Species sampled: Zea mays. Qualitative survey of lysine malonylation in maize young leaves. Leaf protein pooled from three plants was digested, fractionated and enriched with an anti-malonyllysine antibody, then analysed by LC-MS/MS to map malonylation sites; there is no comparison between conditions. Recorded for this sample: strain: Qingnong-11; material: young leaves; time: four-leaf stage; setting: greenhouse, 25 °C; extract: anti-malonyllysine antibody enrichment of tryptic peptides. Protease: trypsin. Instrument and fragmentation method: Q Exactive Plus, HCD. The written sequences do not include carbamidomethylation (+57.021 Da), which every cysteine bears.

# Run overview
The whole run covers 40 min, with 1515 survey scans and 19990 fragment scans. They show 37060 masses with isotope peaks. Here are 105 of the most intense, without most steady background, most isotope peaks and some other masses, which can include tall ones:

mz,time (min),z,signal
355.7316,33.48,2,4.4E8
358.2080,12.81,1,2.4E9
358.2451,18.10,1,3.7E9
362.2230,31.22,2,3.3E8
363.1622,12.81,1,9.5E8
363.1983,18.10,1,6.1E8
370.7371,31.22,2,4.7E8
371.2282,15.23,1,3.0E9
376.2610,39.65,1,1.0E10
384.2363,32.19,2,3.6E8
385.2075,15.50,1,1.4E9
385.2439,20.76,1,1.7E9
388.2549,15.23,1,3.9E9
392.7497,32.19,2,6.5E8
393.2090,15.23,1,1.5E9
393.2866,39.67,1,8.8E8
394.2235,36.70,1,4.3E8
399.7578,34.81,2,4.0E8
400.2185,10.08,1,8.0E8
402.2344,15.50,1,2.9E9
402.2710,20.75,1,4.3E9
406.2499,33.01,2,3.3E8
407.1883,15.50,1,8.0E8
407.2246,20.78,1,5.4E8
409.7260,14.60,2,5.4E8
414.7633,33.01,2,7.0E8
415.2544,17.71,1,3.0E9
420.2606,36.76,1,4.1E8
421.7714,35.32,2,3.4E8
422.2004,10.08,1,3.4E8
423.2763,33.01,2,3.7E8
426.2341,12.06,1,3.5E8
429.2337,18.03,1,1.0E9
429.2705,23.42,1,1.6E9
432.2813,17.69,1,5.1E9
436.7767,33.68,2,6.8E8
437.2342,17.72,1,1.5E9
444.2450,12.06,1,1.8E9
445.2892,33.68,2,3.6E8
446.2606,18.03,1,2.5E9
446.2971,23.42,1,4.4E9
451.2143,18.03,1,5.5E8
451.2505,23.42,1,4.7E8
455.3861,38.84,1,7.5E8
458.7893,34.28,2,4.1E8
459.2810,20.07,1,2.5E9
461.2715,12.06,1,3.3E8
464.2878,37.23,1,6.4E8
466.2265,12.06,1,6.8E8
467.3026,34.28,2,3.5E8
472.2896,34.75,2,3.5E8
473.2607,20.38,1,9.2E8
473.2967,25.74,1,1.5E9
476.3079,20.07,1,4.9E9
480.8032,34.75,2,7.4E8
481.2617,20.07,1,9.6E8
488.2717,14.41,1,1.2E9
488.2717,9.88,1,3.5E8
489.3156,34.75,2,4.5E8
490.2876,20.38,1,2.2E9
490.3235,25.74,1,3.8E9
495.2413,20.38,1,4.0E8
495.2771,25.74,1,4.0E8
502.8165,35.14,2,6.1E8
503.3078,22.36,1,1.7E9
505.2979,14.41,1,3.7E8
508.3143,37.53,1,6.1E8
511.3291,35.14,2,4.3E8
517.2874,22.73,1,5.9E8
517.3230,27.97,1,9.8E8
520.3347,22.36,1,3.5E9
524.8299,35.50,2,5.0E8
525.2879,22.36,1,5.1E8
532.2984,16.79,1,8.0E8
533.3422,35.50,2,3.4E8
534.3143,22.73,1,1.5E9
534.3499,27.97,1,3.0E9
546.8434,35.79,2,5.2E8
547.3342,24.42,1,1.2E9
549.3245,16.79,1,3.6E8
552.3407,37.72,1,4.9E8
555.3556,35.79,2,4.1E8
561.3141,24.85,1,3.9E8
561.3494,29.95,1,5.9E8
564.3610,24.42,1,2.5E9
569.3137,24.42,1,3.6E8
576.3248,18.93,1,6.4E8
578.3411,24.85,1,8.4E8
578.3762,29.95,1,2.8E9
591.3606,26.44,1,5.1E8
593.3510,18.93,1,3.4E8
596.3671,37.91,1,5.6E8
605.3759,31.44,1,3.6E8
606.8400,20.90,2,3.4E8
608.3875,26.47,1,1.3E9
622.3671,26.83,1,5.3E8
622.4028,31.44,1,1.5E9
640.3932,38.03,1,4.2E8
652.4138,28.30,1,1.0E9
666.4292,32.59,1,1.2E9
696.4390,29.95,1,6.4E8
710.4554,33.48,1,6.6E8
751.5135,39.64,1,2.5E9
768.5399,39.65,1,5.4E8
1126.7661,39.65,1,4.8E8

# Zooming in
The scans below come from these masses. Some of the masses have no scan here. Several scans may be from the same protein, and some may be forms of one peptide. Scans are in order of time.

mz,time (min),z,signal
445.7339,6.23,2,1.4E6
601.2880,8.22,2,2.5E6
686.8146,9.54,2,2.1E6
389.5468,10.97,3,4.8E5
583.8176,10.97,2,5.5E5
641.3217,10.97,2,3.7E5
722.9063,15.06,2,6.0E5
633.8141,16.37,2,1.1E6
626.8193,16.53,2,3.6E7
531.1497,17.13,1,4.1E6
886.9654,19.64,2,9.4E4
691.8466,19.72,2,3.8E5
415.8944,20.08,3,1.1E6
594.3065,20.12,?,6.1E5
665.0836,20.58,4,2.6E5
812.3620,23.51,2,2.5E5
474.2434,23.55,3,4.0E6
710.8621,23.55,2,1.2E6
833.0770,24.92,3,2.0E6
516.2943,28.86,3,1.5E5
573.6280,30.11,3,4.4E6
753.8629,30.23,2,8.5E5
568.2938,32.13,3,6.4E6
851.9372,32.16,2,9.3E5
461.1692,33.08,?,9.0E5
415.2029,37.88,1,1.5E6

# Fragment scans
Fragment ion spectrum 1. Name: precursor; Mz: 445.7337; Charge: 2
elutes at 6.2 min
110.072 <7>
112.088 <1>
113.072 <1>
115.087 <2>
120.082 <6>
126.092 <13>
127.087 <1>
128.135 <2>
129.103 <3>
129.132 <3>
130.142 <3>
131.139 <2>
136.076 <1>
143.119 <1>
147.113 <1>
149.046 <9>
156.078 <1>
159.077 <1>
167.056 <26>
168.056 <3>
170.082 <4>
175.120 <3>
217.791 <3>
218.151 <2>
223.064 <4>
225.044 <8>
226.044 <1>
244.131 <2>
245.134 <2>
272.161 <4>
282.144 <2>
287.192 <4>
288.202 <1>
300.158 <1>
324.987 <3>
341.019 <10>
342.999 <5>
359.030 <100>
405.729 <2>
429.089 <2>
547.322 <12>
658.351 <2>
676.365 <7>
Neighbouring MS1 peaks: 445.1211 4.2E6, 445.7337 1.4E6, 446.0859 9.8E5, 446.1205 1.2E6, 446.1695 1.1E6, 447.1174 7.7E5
Assigned peaks: 112.088 [Imm-R-NH3], 175.120 [y1], 288.202 [y2], 547.322 [y5], 658.351 [y6-H2O], 676.365 [y6]
Rank 1: K[Malonyl]EGTTLR (high, 90%)
Source protein: 3-oxo-Delta(4,5)-steroid 5-beta-reductase (5BPOR_0, A0A317YK58)

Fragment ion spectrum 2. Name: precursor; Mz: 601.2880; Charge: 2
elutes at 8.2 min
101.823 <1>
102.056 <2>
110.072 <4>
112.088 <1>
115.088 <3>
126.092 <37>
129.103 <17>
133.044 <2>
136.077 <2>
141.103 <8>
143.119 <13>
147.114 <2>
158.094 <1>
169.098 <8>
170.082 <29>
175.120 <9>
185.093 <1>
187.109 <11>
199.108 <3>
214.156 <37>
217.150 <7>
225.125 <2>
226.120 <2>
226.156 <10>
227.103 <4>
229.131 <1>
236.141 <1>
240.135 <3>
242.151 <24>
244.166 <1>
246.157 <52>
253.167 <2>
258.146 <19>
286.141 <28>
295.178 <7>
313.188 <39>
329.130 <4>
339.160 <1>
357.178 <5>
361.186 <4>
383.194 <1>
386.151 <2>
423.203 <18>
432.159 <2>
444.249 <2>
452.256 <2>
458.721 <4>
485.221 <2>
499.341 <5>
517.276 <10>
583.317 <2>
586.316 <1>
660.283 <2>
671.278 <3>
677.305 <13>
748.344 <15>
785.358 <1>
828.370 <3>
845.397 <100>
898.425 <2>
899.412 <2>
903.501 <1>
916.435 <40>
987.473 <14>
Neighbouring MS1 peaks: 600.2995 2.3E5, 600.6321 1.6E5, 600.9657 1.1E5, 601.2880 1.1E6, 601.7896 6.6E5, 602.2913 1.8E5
Assigned peaks: 112.088 [Imm-R-NH3], 133.044 [Imm-C(cam)], 141.103 [internal AP-CO], 158.094 [y1-NH3], 169.098 [internal AP], 175.120 [y1], 187.109 [a1], 229.131 [y2-NH3], 240.135 [internal AAP], 246.157 [y2], 258.146 [a2], 286.141 [b2], 329.130 [internal PAC], 339.160 [y6²⁺], 357.178 [b3], 361.186 [y3], 386.151 [internal PACG], 423.203 [y8²⁺], 432.159 [internal CGVD], 458.721 [y9²⁺], 485.221 [internal PACGV], 517.276 [y5], 660.283 [y6-NH3], 677.305 [y6], 748.344 [y7], 828.370 [y8-NH3], 845.397 [y8], 898.425 [y9-H2O], 899.412 [y9-NH3], 916.435 [y9], 987.473 [y10]
Rank 1: K[Malonyl]AAPACGVDAR (very high, 99%)
Source protein: Sulfotransferase (ZEAMMB73_Zm00001d042122, A0A1D6N1I0)

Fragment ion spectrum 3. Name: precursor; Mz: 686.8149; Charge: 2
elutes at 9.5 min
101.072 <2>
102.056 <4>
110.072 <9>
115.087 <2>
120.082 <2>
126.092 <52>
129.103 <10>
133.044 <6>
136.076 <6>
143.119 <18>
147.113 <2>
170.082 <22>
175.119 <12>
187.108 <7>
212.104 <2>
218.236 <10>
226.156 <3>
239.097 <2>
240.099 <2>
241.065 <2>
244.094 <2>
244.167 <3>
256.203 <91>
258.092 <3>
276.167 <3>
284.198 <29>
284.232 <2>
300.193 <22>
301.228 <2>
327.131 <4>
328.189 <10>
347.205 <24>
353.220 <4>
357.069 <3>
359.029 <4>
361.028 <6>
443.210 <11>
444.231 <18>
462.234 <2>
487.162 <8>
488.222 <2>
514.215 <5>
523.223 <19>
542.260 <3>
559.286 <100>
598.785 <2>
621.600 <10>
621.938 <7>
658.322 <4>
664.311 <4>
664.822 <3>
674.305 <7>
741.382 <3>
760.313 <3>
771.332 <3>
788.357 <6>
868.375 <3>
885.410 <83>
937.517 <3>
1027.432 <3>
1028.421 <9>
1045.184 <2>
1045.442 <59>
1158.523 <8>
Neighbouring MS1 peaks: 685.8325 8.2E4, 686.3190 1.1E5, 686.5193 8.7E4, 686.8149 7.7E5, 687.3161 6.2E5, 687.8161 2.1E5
Assigned peaks: 133.044 [Imm-C(cam)], 175.119 [y1], 187.108 [a1], 212.104 [internal PN], 258.092 [internal CP], 276.167 [y2], 300.193 [a2], 327.131 [internal PND], 328.189 [b2], 347.205 [y3], 443.210 [y8²⁺], 462.234 [y4], 487.162 [internal CPND], 488.222 [b3], 514.215 [y9-H2O²⁺], 523.223 [y9²⁺], 542.260 [y5-NH3], 559.286 [y5], 771.332 [y7-NH3], 788.357 [y7], 868.375 [y8-NH3], 885.410 [y8], 1027.432 [y9-H2O], 1028.421 [y9-NH3], 1045.442 [y9], 1158.523 [y10]
Rank 1: K[Malonyl]ICPNDPDATR (very high, 99%)
Source protein: Serine/threonine-protein phosphatase 5 (ZEAMMB73_Zm00001d037734, A0A1D6M065)

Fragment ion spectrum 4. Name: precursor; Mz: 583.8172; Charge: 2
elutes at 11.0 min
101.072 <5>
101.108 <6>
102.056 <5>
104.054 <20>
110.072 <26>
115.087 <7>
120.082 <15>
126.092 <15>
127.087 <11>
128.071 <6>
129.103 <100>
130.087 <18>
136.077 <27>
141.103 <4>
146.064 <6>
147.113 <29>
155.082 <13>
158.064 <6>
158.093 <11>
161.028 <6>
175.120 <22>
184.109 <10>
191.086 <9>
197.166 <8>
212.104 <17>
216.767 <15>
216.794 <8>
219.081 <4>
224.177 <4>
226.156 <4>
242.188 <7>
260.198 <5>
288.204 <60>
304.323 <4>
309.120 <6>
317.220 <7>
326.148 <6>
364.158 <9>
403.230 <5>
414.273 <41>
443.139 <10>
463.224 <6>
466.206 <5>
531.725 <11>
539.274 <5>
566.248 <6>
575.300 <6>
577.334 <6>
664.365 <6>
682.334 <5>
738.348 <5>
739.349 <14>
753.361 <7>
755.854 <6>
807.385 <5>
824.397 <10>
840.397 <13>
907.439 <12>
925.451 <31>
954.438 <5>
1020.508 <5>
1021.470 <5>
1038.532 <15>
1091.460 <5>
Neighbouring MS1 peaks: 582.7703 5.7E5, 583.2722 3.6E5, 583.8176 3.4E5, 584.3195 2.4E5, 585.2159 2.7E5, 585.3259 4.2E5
Assigned peaks: 101.108 [a1], 129.103 [y1-H2O], 130.087 [y1-NH3], 136.077 [Imm-Y], 147.113 [y1], 224.177 [b2-H2O], 242.188 [b2], 260.198 [y2], 317.220 [y3], 414.273 [y4], 463.224 [y8²⁺], 575.300 [parent-NH3²⁺], 577.334 [y5], 664.365 [y6], 753.361 [b6], 807.385 [y7-NH3], 824.397 [y7], 907.439 [b8], 925.451 [y8], 1020.508 [b9], 1038.532 [y9]
Rank 1: KLTCSYPGIK (very high, 99%)
Source protein: Phosphoribulokinase (KPPR_0, A0A8J8XW98)

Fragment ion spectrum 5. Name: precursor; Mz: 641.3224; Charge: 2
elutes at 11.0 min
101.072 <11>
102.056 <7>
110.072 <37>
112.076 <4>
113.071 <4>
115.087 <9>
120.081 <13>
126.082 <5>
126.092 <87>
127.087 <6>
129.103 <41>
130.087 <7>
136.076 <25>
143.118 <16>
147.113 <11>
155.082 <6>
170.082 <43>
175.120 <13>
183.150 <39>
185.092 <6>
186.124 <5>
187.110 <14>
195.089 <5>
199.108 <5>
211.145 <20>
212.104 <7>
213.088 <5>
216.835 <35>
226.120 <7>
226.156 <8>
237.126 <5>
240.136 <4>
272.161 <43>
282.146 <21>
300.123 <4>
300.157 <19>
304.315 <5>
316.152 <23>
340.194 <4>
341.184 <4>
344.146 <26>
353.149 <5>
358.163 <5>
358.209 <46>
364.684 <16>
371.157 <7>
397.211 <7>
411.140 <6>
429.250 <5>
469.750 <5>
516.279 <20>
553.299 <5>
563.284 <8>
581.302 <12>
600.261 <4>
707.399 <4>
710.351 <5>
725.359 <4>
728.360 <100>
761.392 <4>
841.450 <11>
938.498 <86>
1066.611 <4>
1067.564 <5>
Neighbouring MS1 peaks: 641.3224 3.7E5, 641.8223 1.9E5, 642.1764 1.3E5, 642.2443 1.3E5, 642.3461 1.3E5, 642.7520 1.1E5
Assigned peaks: 102.056 [Imm-E], 129.103 [y1-H2O], 130.087 [y1-NH3], 147.113 [y1], 187.110 [a1], 300.123 [internal PDS], 340.194 [y3-H2O], 341.184 [y3-NH3], 344.146 [b2], 358.209 [y3], 364.684 [y7²⁺], 371.157 [internal PDSA], 429.250 [y4], 469.750 [y9²⁺], 516.279 [y5], 581.302 [internal PLPDSA], 710.351 [y7-H2O], 728.360 [y7], 841.450 [y8], 938.498 [y9]
Rank 1: K[Malonyl]EPLPDSAPNK (very high, 99%)
Source protein: acid phosphatase (slr0328_0, A0A317YG64)

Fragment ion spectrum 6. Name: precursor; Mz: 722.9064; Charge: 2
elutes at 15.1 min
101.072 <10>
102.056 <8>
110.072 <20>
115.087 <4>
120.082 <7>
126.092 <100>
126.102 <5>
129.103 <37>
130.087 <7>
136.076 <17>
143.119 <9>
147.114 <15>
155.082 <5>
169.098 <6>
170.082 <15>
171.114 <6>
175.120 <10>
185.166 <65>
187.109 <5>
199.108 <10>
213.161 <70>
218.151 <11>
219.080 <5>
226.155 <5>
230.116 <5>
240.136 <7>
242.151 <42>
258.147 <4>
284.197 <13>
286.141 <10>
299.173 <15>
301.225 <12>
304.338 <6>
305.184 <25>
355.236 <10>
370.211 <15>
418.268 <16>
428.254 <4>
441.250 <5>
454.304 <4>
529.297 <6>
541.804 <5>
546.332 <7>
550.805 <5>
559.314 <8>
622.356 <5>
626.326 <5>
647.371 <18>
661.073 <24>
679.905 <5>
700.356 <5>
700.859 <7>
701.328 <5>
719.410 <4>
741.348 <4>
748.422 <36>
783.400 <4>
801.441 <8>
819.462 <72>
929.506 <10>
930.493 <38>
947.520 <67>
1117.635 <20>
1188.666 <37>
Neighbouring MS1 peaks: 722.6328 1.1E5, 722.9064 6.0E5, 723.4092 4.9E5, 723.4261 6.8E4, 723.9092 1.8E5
Assigned peaks: 101.072 [Imm-Q], 129.103 [y1-H2O], 130.087 [y1-NH3], 147.114 [y1], 185.166 [a2], 213.161 [b2], 218.151 [y2], 230.116 [internal TQ], 242.151 [internal QL], 258.147 [internal AK[Malonyl]-CO], 284.197 [b3], 286.141 [internal AK[Malonyl]], 305.184 [y3], 418.268 [y4], 529.297 [y5-NH3], 546.332 [y5], 647.371 [y6], 748.422 [y7], 819.462 [y8], 929.506 [y9-H2O], 930.493 [y9-NH3], 947.520 [y9]
Rank 1: VLAK[Malonyl]QATTQLSAK (very high, 99%)
Source protein: Ferredoxin-dependent glutamate synthase, chloroplastic (GLSF, P23225)

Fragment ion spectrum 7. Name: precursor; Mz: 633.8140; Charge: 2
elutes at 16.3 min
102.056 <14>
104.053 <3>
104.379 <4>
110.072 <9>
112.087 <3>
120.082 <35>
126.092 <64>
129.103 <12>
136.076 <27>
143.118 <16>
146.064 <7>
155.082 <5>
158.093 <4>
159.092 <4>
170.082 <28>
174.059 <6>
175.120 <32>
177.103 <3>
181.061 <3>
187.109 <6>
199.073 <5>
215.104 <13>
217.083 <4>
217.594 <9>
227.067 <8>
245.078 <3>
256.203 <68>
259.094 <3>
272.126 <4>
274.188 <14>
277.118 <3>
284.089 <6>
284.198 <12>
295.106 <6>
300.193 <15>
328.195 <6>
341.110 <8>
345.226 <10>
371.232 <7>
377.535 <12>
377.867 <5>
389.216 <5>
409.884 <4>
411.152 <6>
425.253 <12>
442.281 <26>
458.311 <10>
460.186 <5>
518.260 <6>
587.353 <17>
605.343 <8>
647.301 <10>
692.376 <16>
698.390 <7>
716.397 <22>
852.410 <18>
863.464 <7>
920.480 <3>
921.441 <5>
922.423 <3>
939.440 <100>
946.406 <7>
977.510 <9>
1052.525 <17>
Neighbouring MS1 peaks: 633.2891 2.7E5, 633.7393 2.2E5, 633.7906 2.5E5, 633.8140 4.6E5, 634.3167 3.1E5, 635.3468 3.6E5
Assigned peaks: 112.087 [Imm-R-NH3], 136.076 [Imm-Y], 158.093 [y1-NH3], 175.120 [y1], 187.109 [a1], 300.193 [a2], 345.226 [y3], 425.253 [y4-NH3], 442.281 [y4], 605.343 [y5], 692.376 [y6], 852.410 [y7], 939.440 [y8], 1052.525 [y9]
Rank 1: K[Malonyl]LSCSYPGIR (very high, 99%)
Source protein: a variant or close relative of Phosphoribulokinase (KPPR_0, A0A8J8XW98)

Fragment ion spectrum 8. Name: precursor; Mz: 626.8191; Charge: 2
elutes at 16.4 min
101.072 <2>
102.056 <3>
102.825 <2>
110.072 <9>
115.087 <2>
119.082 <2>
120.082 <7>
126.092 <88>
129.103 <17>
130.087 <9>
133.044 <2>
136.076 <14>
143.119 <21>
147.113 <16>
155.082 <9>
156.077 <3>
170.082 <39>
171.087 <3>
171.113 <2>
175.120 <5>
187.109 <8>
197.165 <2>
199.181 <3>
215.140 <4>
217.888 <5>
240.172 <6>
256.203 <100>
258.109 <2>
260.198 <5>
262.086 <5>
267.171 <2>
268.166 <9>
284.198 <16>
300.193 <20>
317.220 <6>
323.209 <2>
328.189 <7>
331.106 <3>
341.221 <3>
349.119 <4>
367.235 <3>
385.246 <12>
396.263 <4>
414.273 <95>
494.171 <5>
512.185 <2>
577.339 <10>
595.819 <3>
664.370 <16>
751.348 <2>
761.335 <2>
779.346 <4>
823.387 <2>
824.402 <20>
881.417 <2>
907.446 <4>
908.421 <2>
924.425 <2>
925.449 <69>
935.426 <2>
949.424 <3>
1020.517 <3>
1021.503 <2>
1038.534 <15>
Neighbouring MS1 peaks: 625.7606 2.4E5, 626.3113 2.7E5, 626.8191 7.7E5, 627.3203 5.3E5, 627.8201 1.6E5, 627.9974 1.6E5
Against scan 4, this peptide measures about 86.00 Da heavier. Recurring here: that scan's y2, y3, y4, y5, y6, y7, y8 and y9. Moved by the same mass: scan 4's b2 to 328.189.
Assigned peaks: 129.103 [y1-H2O], 130.087 [y1-NH3], 133.044 [Imm-C(cam)], 136.076 [Imm-Y], 143.119 [internal GI-CO], 147.113 [y1], 155.082 [internal PG], 171.113 [internal GI], 187.109 [a1], 215.140 [internal LT], 260.198 [y2], 262.086 [internal TC], 268.166 [internal PGI], 300.193 [a2], 317.220 [y3], 328.189 [b2], 331.106 [internal TCS-H2O], 349.119 [internal TCS], 396.263 [y4-H2O], 414.273 [y4], 512.185 [internal TCSY], 577.339 [y5], 664.370 [y6], 824.402 [y7], 907.446 [y8-H2O], 908.421 [y8-NH3], 925.449 [y8], 1020.517 [y9-H2O], 1021.503 [y9-NH3], 1038.534 [y9]
Rank 1: K[Malonyl]LTCSYPGIK (very high, 99%)
Source protein: Phosphoribulokinase (KPPR_0, A0A8J8XW98)

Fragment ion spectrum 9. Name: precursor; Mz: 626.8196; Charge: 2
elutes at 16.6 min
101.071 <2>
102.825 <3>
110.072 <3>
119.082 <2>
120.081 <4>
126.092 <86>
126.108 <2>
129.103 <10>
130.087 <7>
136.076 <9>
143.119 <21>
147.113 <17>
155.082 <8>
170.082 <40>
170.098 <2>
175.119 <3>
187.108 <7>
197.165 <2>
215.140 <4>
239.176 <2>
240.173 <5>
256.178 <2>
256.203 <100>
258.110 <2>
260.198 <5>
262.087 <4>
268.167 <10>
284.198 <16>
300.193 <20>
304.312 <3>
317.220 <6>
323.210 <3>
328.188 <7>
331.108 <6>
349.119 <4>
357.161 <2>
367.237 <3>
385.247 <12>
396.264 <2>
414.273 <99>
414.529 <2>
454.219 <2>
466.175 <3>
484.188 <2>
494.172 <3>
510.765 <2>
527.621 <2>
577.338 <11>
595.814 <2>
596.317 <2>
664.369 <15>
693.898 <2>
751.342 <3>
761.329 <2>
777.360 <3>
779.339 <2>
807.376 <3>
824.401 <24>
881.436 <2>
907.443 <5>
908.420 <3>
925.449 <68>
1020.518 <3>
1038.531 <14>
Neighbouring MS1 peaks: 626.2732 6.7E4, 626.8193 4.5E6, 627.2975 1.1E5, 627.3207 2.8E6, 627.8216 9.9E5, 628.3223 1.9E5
Same precursor as scan 8 and at about the same time. Shared peaks include scan 8's y2, y3, y4, y5, y6, y7, y8 and y9.
Assigned peaks: 129.103 [y1-H2O], 130.087 [y1-NH3], 136.076 [Imm-Y], 147.113 [y1], 155.082 [internal PG], 187.108 [a1], 215.140 [internal LT], 260.198 [y2], 262.087 [internal TC], 268.167 [internal PGI], 300.193 [a2], 317.220 [y3], 328.188 [b2], 331.108 [internal TCS-H2O], 349.119 [internal TCS], 396.264 [y4-H2O], 414.273 [y4], 454.219 [y8-H2O²⁺], 510.765 [y9-H2O²⁺], 577.338 [y5], 664.369 [y6], 807.376 [y7-NH3], 824.401 [y7], 907.443 [y8-H2O], 908.420 [y8-NH3], 925.449 [y8], 1020.518 [y9-H2O], 1038.531 [y9]
Rank 1: K[Malonyl]LTCSYPGIK (very high, 99%)
Source protein: Phosphoribulokinase (KPPR_0, A0A8J8XW98)

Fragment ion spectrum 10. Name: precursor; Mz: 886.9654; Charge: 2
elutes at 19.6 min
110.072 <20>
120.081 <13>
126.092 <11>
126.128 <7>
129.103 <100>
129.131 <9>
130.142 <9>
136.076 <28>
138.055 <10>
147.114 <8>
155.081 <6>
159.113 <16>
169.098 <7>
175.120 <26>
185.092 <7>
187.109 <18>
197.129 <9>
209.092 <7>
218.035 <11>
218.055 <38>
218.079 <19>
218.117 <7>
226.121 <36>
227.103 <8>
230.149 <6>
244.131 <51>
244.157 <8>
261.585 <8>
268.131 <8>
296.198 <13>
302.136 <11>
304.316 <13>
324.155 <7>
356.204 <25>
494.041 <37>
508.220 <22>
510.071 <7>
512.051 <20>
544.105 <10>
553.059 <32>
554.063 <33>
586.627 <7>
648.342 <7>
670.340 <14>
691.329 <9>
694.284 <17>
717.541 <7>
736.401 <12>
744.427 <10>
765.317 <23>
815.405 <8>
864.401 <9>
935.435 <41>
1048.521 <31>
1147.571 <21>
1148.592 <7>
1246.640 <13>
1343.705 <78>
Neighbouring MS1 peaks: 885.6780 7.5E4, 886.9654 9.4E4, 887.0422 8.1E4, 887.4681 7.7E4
Assigned peaks: 129.103 [y1-H2O], 147.114 [y1], 159.113 [a2], 169.098 [b2-H2O], 187.109 [b2], 296.198 [internal PVV], 302.136 [b3], 508.220 [y5], 694.284 [y7], 736.401 [y15²⁺], 765.317 [y8], 935.435 [y10], 1048.521 [y11], 1147.571 [y12], 1148.592 [y12+i], 1246.640 [y13], 1343.705 [y14]
Rank 1: SVDKPVVIGLAADSGCGK (very high, 99%)
Source protein: Phosphoribulokinase (KPPR_0, A0A8J8XW98)

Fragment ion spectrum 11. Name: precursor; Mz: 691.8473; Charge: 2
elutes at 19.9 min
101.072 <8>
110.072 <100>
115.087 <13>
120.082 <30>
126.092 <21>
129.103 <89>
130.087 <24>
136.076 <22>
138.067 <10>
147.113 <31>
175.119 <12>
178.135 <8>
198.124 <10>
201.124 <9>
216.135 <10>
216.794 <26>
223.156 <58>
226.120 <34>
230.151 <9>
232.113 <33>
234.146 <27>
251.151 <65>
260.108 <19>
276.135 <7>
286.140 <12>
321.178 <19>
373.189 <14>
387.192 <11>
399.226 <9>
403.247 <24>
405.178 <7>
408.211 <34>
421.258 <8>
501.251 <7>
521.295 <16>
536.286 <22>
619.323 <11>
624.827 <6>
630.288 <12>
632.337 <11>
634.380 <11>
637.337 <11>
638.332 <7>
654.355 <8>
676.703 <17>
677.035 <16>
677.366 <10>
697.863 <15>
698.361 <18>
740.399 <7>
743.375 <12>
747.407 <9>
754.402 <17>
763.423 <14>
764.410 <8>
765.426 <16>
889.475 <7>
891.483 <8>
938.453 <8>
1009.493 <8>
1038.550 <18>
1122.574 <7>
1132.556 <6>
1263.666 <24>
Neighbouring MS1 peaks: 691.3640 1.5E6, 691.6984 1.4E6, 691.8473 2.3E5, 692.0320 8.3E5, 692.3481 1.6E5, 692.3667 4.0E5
Assigned peaks: 101.072 [Imm-Q], 120.082 [Imm-F], 129.103 [y1-H2O], 130.087 [y1-NH3], 147.113 [y1], 232.113 [a2], 260.108 [b2], 373.189 [b3], 938.453 [y9], 1009.493 [y10], 1122.574 [y11]
Rank 1: CVLASSGFQGDIK picked at isotope +1 (high, 90%)
Source protein: Proteasome subunit beta type-1 (PBF1_0, A0A3L6DX29)

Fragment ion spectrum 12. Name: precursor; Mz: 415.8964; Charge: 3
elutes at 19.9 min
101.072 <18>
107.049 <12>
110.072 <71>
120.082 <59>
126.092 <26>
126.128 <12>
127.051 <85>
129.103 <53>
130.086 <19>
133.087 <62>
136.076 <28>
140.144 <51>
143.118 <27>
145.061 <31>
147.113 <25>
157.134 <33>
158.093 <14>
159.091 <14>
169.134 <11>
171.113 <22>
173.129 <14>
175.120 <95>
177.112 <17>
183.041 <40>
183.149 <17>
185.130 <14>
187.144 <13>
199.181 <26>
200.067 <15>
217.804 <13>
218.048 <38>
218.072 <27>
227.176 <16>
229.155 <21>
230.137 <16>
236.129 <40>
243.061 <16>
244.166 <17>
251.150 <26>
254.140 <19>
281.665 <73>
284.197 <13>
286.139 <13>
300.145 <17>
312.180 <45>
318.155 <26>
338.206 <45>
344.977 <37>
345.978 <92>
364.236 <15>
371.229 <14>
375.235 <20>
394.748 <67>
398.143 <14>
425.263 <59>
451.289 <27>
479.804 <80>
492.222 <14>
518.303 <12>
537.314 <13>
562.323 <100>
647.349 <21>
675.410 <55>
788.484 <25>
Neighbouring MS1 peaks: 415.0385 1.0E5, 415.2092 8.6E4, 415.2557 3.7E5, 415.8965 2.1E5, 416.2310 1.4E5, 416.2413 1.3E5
Assigned peaks: 129.103 [y1-H2O], 130.086 [y1-NH3], 145.061 [a2], 147.113 [y1], 187.144 [y3²⁺], 244.166 [y4²⁺], 338.206 [y6²⁺], 394.748 [y7²⁺], 479.804 [y9²⁺], 537.314 [y10²⁺], 675.410 [y6], 788.484 [y7]
Rank 1: DGDLGLSTNIIK (very high, 99%)
Source protein: Uncharacterized protein (Zm00014a_004863, A0A3L6FRX8)

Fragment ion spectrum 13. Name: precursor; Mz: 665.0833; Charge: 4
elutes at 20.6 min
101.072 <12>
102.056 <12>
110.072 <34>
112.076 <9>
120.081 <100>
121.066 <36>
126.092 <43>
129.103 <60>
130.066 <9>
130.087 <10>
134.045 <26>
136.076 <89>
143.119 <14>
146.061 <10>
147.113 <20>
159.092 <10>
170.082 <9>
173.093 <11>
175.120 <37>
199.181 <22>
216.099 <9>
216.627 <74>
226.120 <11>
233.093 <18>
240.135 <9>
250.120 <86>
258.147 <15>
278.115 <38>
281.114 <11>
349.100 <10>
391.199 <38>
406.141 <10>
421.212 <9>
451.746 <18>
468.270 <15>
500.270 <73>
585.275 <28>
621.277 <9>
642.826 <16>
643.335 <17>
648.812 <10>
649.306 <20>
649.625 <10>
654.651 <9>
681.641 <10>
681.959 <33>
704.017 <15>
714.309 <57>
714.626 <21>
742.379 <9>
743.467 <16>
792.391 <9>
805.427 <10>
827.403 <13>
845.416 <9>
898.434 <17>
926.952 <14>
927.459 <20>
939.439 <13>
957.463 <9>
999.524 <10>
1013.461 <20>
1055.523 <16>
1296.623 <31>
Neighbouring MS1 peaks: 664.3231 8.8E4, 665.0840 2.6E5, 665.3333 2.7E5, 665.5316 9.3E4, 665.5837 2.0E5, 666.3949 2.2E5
Assigned peaks: 102.056 [Imm-E], 110.072 [Imm-H], 136.076 [Imm-Y], 175.120 [y1], 250.120 [a2], 278.115 [b2], 391.199 [b3], 585.275 [y5], 648.812 [y12²⁺], 714.309 [y6], 827.403 [y7], 845.416 [y16²⁺], 898.434 [y8], 926.952 [y17²⁺], 927.459 [y17²⁺+i], 1013.461 [y9], 1296.623 [y12]
Rank 1: NYLISK[Malonyl]YAGHKPSVDAIESAHDR (high, 95%)
Source protein: Protein CHAPERONE-LIKE PROTEIN OF POR1 chloroplastic (LOC100276880, B6TKC3)

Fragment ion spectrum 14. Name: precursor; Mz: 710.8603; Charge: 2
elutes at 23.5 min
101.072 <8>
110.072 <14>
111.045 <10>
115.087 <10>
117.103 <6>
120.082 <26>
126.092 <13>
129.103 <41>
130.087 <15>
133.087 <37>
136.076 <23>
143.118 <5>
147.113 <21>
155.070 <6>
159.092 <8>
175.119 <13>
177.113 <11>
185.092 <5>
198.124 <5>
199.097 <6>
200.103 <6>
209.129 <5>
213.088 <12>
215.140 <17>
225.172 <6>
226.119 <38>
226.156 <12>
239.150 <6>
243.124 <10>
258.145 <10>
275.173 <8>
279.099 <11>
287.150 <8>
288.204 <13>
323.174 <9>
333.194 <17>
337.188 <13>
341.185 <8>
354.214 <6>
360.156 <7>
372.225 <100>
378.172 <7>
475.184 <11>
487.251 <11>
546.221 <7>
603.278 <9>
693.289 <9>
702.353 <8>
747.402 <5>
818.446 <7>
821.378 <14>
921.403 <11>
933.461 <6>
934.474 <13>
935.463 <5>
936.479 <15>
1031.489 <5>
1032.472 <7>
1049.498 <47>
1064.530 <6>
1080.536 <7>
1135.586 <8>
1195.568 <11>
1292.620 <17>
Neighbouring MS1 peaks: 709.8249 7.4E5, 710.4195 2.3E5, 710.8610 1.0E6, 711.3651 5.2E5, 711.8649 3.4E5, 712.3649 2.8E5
Assigned peaks: 101.072 [Imm-Q], 120.082 [Imm-F], 129.103 [y1-H2O], 130.087 [y1-NH3], 147.113 [y1], 185.092 [internal PD-CO], 198.124 [internal PQ-CO], 209.129 [b2-NH3], 213.088 [internal PD], 226.119 [internal PQ], 226.156 [b2], 258.145 [y2-NH3], 275.173 [y2], 323.174 [b3-H2O], 341.185 [b3], 354.214 [y3-H2O], 360.156 [internal PDF], 372.225 [y3], 475.184 [internal PDFD], 487.251 [y4], 546.221 [internal PDFDA], 603.278 [b5], 693.289 [internal PDFDAF], 702.353 [parent-NH3²⁺], 747.402 [y6], 818.446 [y7], 821.378 [b7], 933.461 [y8], 934.474 [b8], 935.463 [b8+i], 1031.489 [b9-H2O], 1032.472 [b9-NH3], 1049.498 [b9], 1080.536 [y9], 1195.568 [y10], 1292.620 [y11]
Rank 1: KPDFDAFIDPQK (very high, 99%)
Source protein: Phosphoribulokinase (KPPR_0, A0A8J8XW98)

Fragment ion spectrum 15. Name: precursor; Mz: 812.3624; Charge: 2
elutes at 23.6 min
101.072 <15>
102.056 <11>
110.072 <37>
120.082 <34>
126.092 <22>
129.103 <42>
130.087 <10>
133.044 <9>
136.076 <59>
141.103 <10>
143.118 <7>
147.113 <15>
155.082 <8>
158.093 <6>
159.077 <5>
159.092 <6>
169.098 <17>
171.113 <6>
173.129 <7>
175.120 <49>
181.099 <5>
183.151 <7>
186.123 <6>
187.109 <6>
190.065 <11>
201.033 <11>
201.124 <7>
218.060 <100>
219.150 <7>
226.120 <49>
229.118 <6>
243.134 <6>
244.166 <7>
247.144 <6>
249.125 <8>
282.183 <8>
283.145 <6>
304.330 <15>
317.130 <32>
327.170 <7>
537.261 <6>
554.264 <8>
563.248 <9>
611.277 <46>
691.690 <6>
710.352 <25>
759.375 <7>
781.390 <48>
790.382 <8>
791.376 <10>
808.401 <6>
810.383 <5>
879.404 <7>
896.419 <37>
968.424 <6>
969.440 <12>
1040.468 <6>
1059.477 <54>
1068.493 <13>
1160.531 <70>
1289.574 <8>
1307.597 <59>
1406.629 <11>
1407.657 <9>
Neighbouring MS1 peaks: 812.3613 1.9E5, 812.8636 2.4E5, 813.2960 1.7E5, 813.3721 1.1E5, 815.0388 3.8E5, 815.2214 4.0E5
Assigned peaks: 102.056 [Imm-E], 120.082 [Imm-F], 133.044 [Imm-C(cam)], 136.076 [Imm-Y], 143.118 [internal AV-CO], 158.093 [y1-NH3], 171.113 [internal AV], 175.120 [y1], 190.065 [a2], 218.060 [b2], 219.150 [internal VF-CO], 247.144 [internal VF], 249.125 [internal FT], 317.130 [b3], 554.264 [y4], 611.277 [y5], 710.352 [y6], 781.390 [y7], 896.419 [y8], 1059.477 [y9], 1160.531 [y10], 1289.574 [y11-H2O], 1307.597 [y11]
Rank 1: GCVFTYDAVGSYER (very high, 99%)
Source protein: Proteasome subunit beta type-1 (PBF1_0, A0A3L6DX29)

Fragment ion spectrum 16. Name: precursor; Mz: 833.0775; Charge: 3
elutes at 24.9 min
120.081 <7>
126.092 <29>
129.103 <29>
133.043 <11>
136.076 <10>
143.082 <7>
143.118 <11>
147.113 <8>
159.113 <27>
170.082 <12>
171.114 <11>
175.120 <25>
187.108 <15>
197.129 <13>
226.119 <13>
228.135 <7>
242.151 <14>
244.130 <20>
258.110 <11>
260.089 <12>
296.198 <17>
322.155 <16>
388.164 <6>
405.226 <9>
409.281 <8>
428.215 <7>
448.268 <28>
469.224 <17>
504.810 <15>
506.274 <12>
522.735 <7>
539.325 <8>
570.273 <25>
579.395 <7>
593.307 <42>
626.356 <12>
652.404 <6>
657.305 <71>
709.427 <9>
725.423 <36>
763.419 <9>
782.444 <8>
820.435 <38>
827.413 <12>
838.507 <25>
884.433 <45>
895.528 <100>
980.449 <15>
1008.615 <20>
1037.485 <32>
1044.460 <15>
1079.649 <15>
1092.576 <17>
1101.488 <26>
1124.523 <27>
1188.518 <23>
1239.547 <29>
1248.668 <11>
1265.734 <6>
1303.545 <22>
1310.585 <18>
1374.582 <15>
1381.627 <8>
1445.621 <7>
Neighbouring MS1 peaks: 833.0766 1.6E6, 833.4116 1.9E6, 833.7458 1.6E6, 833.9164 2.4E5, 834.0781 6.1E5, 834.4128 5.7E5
Assigned peaks: 120.081 [Imm-F], 133.043 [Imm-C(cam)], 143.082 [internal AA], 143.118 [internal IG-CO], 159.113 [a2], 171.114 [internal IG], 175.120 [y1], 187.108 [b2], 197.129 [internal PV], 242.151 [internal GLA], 244.130 [internal DK], 258.110 [internal AAD], 260.089 [internal DSG], 296.198 [internal PVV], 322.155 [y2], 405.226 [y3-CH4SO], 409.281 [internal PVVI], 448.268 [b9²⁺], 469.224 [y3], 504.810 [b10²⁺], 506.274 [y4-CH4SO], 570.273 [y4], 579.395 [internal PVVIGL], 593.307 [y5-CH4SO], 626.356 [b6], 657.305 [y5], 725.423 [b7], 838.507 [b8], 895.528 [b9], 1008.615 [b10], 1079.649 [b11]
Rank 1: SVDKPVVIGLAADSGCGK[Malonyl]STFM[Oxidation]R (high, 90%)
Source protein: Phosphoribulokinase (KPPR_0, A0A8J8XW98)

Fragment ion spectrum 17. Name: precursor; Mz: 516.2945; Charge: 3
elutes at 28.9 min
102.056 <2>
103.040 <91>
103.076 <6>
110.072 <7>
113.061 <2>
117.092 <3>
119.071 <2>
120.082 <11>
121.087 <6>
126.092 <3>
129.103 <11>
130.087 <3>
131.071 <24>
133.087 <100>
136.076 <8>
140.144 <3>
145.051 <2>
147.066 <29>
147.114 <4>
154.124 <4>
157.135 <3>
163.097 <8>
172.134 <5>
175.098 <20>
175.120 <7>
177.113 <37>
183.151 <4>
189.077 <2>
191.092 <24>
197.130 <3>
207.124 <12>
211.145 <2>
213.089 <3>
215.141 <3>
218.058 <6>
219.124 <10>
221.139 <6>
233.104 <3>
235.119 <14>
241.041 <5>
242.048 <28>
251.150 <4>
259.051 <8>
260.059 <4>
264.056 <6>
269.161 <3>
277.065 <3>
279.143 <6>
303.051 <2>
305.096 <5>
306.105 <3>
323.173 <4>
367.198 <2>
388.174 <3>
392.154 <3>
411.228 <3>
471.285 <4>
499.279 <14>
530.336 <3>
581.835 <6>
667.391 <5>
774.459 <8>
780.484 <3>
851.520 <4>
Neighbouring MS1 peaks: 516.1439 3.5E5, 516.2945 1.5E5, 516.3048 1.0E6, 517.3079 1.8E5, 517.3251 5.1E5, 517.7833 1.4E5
Assigned peaks: 102.056 [Imm-E], 110.072 [Imm-H], 175.120 [y1], 183.151 [a2], 211.145 [b2], 367.198 [b4-H2O], 530.336 [y4], 581.835 [y10²⁺], 667.391 [y5], 780.484 [y6], 851.520 [y7]
Rank 1: LPSSPDVALHLIER (high, 90%)
Source protein: VOC domain-containing protein (Z477F24.14, Q6JAD3)

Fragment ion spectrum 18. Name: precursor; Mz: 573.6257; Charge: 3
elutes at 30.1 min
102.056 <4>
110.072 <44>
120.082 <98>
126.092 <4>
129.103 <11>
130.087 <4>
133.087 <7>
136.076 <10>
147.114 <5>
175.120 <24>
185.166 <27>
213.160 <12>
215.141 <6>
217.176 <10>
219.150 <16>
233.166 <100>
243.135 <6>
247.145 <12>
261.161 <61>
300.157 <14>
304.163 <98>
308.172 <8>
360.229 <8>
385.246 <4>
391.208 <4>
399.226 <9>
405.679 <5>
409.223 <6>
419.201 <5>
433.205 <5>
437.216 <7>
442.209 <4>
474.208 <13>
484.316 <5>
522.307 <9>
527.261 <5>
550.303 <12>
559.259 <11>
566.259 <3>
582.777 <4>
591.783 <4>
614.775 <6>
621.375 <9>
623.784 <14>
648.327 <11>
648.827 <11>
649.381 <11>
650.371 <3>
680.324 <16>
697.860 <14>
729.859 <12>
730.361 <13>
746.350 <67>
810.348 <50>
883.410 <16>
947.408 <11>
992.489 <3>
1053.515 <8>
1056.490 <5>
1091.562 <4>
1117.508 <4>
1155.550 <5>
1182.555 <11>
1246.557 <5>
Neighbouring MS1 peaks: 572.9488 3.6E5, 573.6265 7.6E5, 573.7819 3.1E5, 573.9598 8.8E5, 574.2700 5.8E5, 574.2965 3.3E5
Assigned peaks: 102.056 [Imm-E], 110.072 [Imm-H], 120.082 [Imm-F], 175.120 [y1], 185.166 [internal VI-CO], 213.160 [internal VI], 215.141 [internal IE-CO], 219.150 [internal FV-CO], 233.166 [a2], 243.135 [internal IE], 247.145 [internal FV], 261.161 [b2], 300.157 [internal IEG], 304.163 [y2], 308.172 [internal GLH], 360.229 [b3], 399.226 [internal VIEG], 405.679 [y6²⁺], 437.216 [internal EGLH], 442.209 [y7-CH4SO²⁺], 474.208 [y7²⁺], 527.261 [y9-CH4SO²⁺], 559.259 [y9²⁺], 566.259 [y4], 591.783 [y10-CH4SO²⁺], 614.775 [y10-H2O²⁺], 623.784 [y10²⁺], 648.327 [y11-CH4SO²⁺], 648.827 [y11-CH4SO²⁺+i], 680.324 [y11²⁺], 697.860 [y12-CH4SO²⁺], 729.859 [y12²⁺], 730.361 [y12²⁺+i], 746.350 [y6-CH4SO], 810.348 [y6], 883.410 [y7-CH4SO], 947.408 [y7], 1053.515 [y9-CH4SO], 1117.508 [y9], 1182.555 [y10-CH4SO], 1246.557 [y10]
Rank 1: IFVIEGLHPM[Oxidation]FDER (very high, 99%)
Source protein: Phosphoribulokinase (KPPR_0, A0A8J8XW98)

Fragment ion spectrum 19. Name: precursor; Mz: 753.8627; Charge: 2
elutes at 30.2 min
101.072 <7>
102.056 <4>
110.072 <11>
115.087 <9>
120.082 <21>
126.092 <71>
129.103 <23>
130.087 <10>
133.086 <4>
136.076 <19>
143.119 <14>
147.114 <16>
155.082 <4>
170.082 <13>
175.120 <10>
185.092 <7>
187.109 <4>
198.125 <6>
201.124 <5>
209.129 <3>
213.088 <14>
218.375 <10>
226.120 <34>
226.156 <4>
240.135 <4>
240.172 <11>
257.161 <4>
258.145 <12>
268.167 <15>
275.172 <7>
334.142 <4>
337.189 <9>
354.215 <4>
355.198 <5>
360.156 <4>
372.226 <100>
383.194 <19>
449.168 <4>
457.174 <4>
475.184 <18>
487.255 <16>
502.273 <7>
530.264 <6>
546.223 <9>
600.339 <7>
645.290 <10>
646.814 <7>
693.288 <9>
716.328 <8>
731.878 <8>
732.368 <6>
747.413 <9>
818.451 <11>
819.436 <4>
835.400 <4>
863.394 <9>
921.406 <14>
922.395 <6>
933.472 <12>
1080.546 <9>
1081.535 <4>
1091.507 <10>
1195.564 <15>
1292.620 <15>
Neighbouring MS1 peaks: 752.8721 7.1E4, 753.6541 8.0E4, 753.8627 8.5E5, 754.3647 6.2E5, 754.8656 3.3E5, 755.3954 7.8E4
Relative to scan 14, this peptide measures about 86.00 Da heavier. Shared peaks include scan 14's y3, y4, y6, y7, y8, y9, y10 and y11.
Assigned peaks: 101.072 [Imm-Q], 120.082 [Imm-F], 129.103 [y1-H2O], 130.087 [y1-NH3], 147.114 [y1], 187.109 [a1], 257.161 [y2-H2O], 258.145 [y2-NH3], 275.172 [y2], 334.142 [internal FDA], 354.215 [y3-H2O], 355.198 [y3-NH3], 360.156 [internal PDF], 372.226 [y3], 449.168 [internal DFDA], 475.184 [internal PDFD], 487.255 [y4], 546.223 [internal PDFDA], 600.339 [y5], 646.814 [y11²⁺], 693.288 [internal PDFDAF], 747.413 [y6], 818.451 [y7], 933.472 [y8], 1080.546 [y9], 1081.535 [y9+i], 1195.564 [y10], 1292.620 [y11]
Rank 1: K[Malonyl]PDFDAFIDPQK (very high, 99%)
Source protein: Phosphoribulokinase (KPPR_0, A0A8J8XW98)

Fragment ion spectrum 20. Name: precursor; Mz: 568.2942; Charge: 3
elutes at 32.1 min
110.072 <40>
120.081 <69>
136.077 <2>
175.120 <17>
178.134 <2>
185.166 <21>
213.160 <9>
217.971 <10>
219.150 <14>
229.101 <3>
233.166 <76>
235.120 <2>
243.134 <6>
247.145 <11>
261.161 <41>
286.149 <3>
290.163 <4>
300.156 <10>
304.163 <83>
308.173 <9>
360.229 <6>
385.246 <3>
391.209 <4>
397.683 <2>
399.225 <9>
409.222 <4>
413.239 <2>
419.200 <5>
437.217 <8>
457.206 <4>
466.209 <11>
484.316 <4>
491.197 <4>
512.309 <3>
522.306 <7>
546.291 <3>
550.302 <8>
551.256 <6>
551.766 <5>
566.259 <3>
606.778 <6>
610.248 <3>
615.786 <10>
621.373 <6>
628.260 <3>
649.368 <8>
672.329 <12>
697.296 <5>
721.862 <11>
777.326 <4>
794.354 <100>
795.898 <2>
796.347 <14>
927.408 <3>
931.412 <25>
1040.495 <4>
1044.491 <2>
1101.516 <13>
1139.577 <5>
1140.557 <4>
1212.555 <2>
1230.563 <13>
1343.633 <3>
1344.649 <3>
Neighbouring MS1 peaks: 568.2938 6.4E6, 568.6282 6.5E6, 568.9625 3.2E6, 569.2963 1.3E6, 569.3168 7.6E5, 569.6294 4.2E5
Relative to scan 18, this peptide measures about 15.99 Da lighter. Shared peaks include that scan's b2, b3, y1, y2 and y4. Shifted by that mass, divided by the ion's charge: that scan's y6 to 794.354, y6²⁺ to 397.683, y7 to 931.412, y7²⁺ to 466.209, y9 to 1101.516.
Assigned peaks: 110.072 [Imm-H], 120.081 [Imm-F], 175.120 [y1], 185.166 [internal VI-CO], 213.160 [internal VI], 219.150 [internal FV-CO], 229.101 [internal PM], 233.166 [a2], 235.120 [internal HP], 243.134 [internal IE], 247.145 [internal FV], 261.161 [b2], 286.149 [y2-H2O], 300.156 [internal IEG], 304.163 [y2], 308.173 [internal GLH], 360.229 [b3], 397.683 [y6²⁺], 399.225 [internal VIEG], 413.239 [internal IEGL], 437.217 [internal EGLH], 457.206 [y7-H2O²⁺], 466.209 [y7²⁺], 491.197 [internal PMFD], 551.256 [y9²⁺], 551.766 [y9²⁺+i], 566.259 [y4], 606.778 [y10-H2O²⁺], 615.786 [y10²⁺], 672.329 [y11²⁺], 697.296 [y5], 721.862 [y12²⁺], 777.326 [y6-NH3], 794.354 [y6], 931.412 [y7], 1044.491 [y8], 1101.516 [y9], 1212.555 [y10-H2O], 1230.563 [y10], 1343.633 [y11], 1344.649 [y11+i]
Rank 1: IFVIEGLHPMFDER (very high, 99%)
Source protein: Phosphoribulokinase (KPPR_0, A0A8J8XW98)

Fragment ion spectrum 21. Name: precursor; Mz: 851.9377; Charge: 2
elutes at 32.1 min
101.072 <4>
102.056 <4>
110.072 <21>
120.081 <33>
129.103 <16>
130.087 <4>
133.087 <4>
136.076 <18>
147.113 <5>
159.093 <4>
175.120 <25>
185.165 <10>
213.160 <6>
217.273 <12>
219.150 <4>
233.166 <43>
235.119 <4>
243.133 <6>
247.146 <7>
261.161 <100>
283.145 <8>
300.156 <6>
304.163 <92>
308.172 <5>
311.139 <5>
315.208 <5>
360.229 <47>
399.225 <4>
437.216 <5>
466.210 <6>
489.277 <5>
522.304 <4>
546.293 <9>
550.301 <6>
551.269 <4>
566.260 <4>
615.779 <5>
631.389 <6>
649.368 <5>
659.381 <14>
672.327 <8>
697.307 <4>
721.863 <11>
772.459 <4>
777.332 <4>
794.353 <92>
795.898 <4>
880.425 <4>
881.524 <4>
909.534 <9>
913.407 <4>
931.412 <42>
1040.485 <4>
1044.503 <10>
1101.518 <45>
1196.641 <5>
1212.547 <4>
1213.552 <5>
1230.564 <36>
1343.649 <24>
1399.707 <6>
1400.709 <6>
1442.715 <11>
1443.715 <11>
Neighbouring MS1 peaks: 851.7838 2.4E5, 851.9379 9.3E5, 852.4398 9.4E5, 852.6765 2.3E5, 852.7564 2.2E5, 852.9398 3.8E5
The same neutral mass as scan 20, in a different charge state and at about the same time. Shared peaks include that scan's y8, y9, y9²⁺, y10, y10²⁺, y11, y11²⁺ and y12²⁺.
Assigned peaks: 102.056 [Imm-E], 110.072 [Imm-H], 120.081 [Imm-F], 175.120 [y1], 185.165 [internal VI-CO], 213.160 [internal VI], 219.150 [internal FV-CO], 233.166 [a2], 235.119 [internal HP], 243.133 [internal IE], 247.146 [internal FV], 261.161 [b2], 300.156 [internal IEG], 304.163 [y2], 308.172 [internal GLH], 360.229 [b3], 399.225 [internal VIEG], 437.216 [internal EGLH], 466.210 [y7²⁺], 489.277 [internal FVIE], 551.269 [y9²⁺], 566.260 [y4], 615.779 [y10²⁺], 631.389 [a6], 659.381 [b6], 672.327 [y11²⁺], 697.307 [y5], 721.863 [y12²⁺], 772.459 [b7], 777.332 [y6-NH3], 794.353 [y6], 913.407 [y7-H2O], 931.412 [y7], 1044.503 [y8], 1101.518 [y9], 1212.547 [y10-H2O], 1213.552 [y10-H2O+i], 1230.564 [y10], 1343.649 [y11], 1399.707 [b12], 1400.709 [b12+i], 1442.715 [y12], 1443.715 [y12+i]
Rank 1: IFVIEGLHPMFDER (very high, 99%)
Source protein: Phosphoribulokinase (KPPR_0, A0A8J8XW98)

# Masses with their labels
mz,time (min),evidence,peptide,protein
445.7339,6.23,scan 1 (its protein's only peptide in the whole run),K[Malonyl]EGTTLR,"3-oxo-Delta(4,5)-steroid 5-beta-reductase (A0A317YK58) (rests on one peptide)"
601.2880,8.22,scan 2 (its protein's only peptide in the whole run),K[Malonyl]AAPACGVDAR,Sulfotransferase (A0A1D6N1I0) (rests on one peptide)
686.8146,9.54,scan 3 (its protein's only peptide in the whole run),K[Malonyl]ICPNDPDATR,Serine/threonine-protein phosphatase 5 (A0A1D6M065) (rests on one peptide)
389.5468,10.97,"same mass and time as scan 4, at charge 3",KLTCSYPGIK,Phosphoribulokinase (A0A8J8XW98)
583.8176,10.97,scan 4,KLTCSYPGIK,Phosphoribulokinase (A0A8J8XW98)
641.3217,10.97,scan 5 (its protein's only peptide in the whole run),K[Malonyl]EPLPDSAPNK,acid phosphatase (A0A317YG64) (rests on one peptide)
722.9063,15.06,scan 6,VLAK[Malonyl]QATTQLSAK,GLSF
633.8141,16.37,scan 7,K[Malonyl]LSCSYPGIR,a variant or close relative of Phosphoribulokinase (A0A8J8XW98)
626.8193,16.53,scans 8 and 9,K[Malonyl]LTCSYPGIK,Phosphoribulokinase (A0A8J8XW98)
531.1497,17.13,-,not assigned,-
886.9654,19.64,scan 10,SVDKPVVIGLAADSGCGK,Phosphoribulokinase (A0A8J8XW98)
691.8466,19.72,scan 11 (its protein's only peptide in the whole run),CVLASSGFQGDIK picked at isotope +1,Proteasome subunit beta type-1 (A0A3L6DX29) (rests on one peptide)
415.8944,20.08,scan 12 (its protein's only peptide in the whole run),DGDLGLSTNIIK,Uncharacterized protein (A0A3L6FRX8) (rests on one peptide)
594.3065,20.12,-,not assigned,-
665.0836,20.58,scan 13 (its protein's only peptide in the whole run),NYLISK[Malonyl]YAGHKPSVDAIESAHDR,Protein CHAPERONE-LIKE PROTEIN OF POR1 chloroplastic (B6TKC3) (rests on one peptide)
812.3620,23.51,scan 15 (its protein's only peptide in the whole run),GCVFTYDAVGSYER,Proteasome subunit beta type-1 (A0A3L6DX29) (rests on one peptide)
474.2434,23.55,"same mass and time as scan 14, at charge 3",KPDFDAFIDPQK,Phosphoribulokinase (A0A8J8XW98)
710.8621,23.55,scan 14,KPDFDAFIDPQK,Phosphoribulokinase (A0A8J8XW98)
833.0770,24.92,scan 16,SVDKPVVIGLAADSGCGK[Malonyl]STFM[Oxidation]R,Phosphoribulokinase (A0A8J8XW98)
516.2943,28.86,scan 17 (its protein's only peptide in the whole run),LPSSPDVALHLIER,Z477F24.14 (rests on one peptide)
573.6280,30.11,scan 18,IFVIEGLHPM[Oxidation]FDER,Phosphoribulokinase (A0A8J8XW98)
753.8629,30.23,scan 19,K[Malonyl]PDFDAFIDPQK,Phosphoribulokinase (A0A8J8XW98)
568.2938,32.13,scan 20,IFVIEGLHPMFDER,Phosphoribulokinase (A0A8J8XW98)
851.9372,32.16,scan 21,IFVIEGLHPMFDER,Phosphoribulokinase (A0A8J8XW98)
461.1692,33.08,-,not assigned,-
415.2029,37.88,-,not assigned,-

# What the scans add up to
- Scans 4, 7, 8, 9, 10, 14, 16, 18, 19, 20 and 21: 6 peptides of Phosphoribulokinase (KPPR_0, A0A8J8XW98) or of its close relatives.
- Scans 11 and 15: 2 peptides of Proteasome subunit beta type-1 (PBF1_0, A0A3L6DX29). These scans cover residues 234-246 and 297-310 of its 395 residues.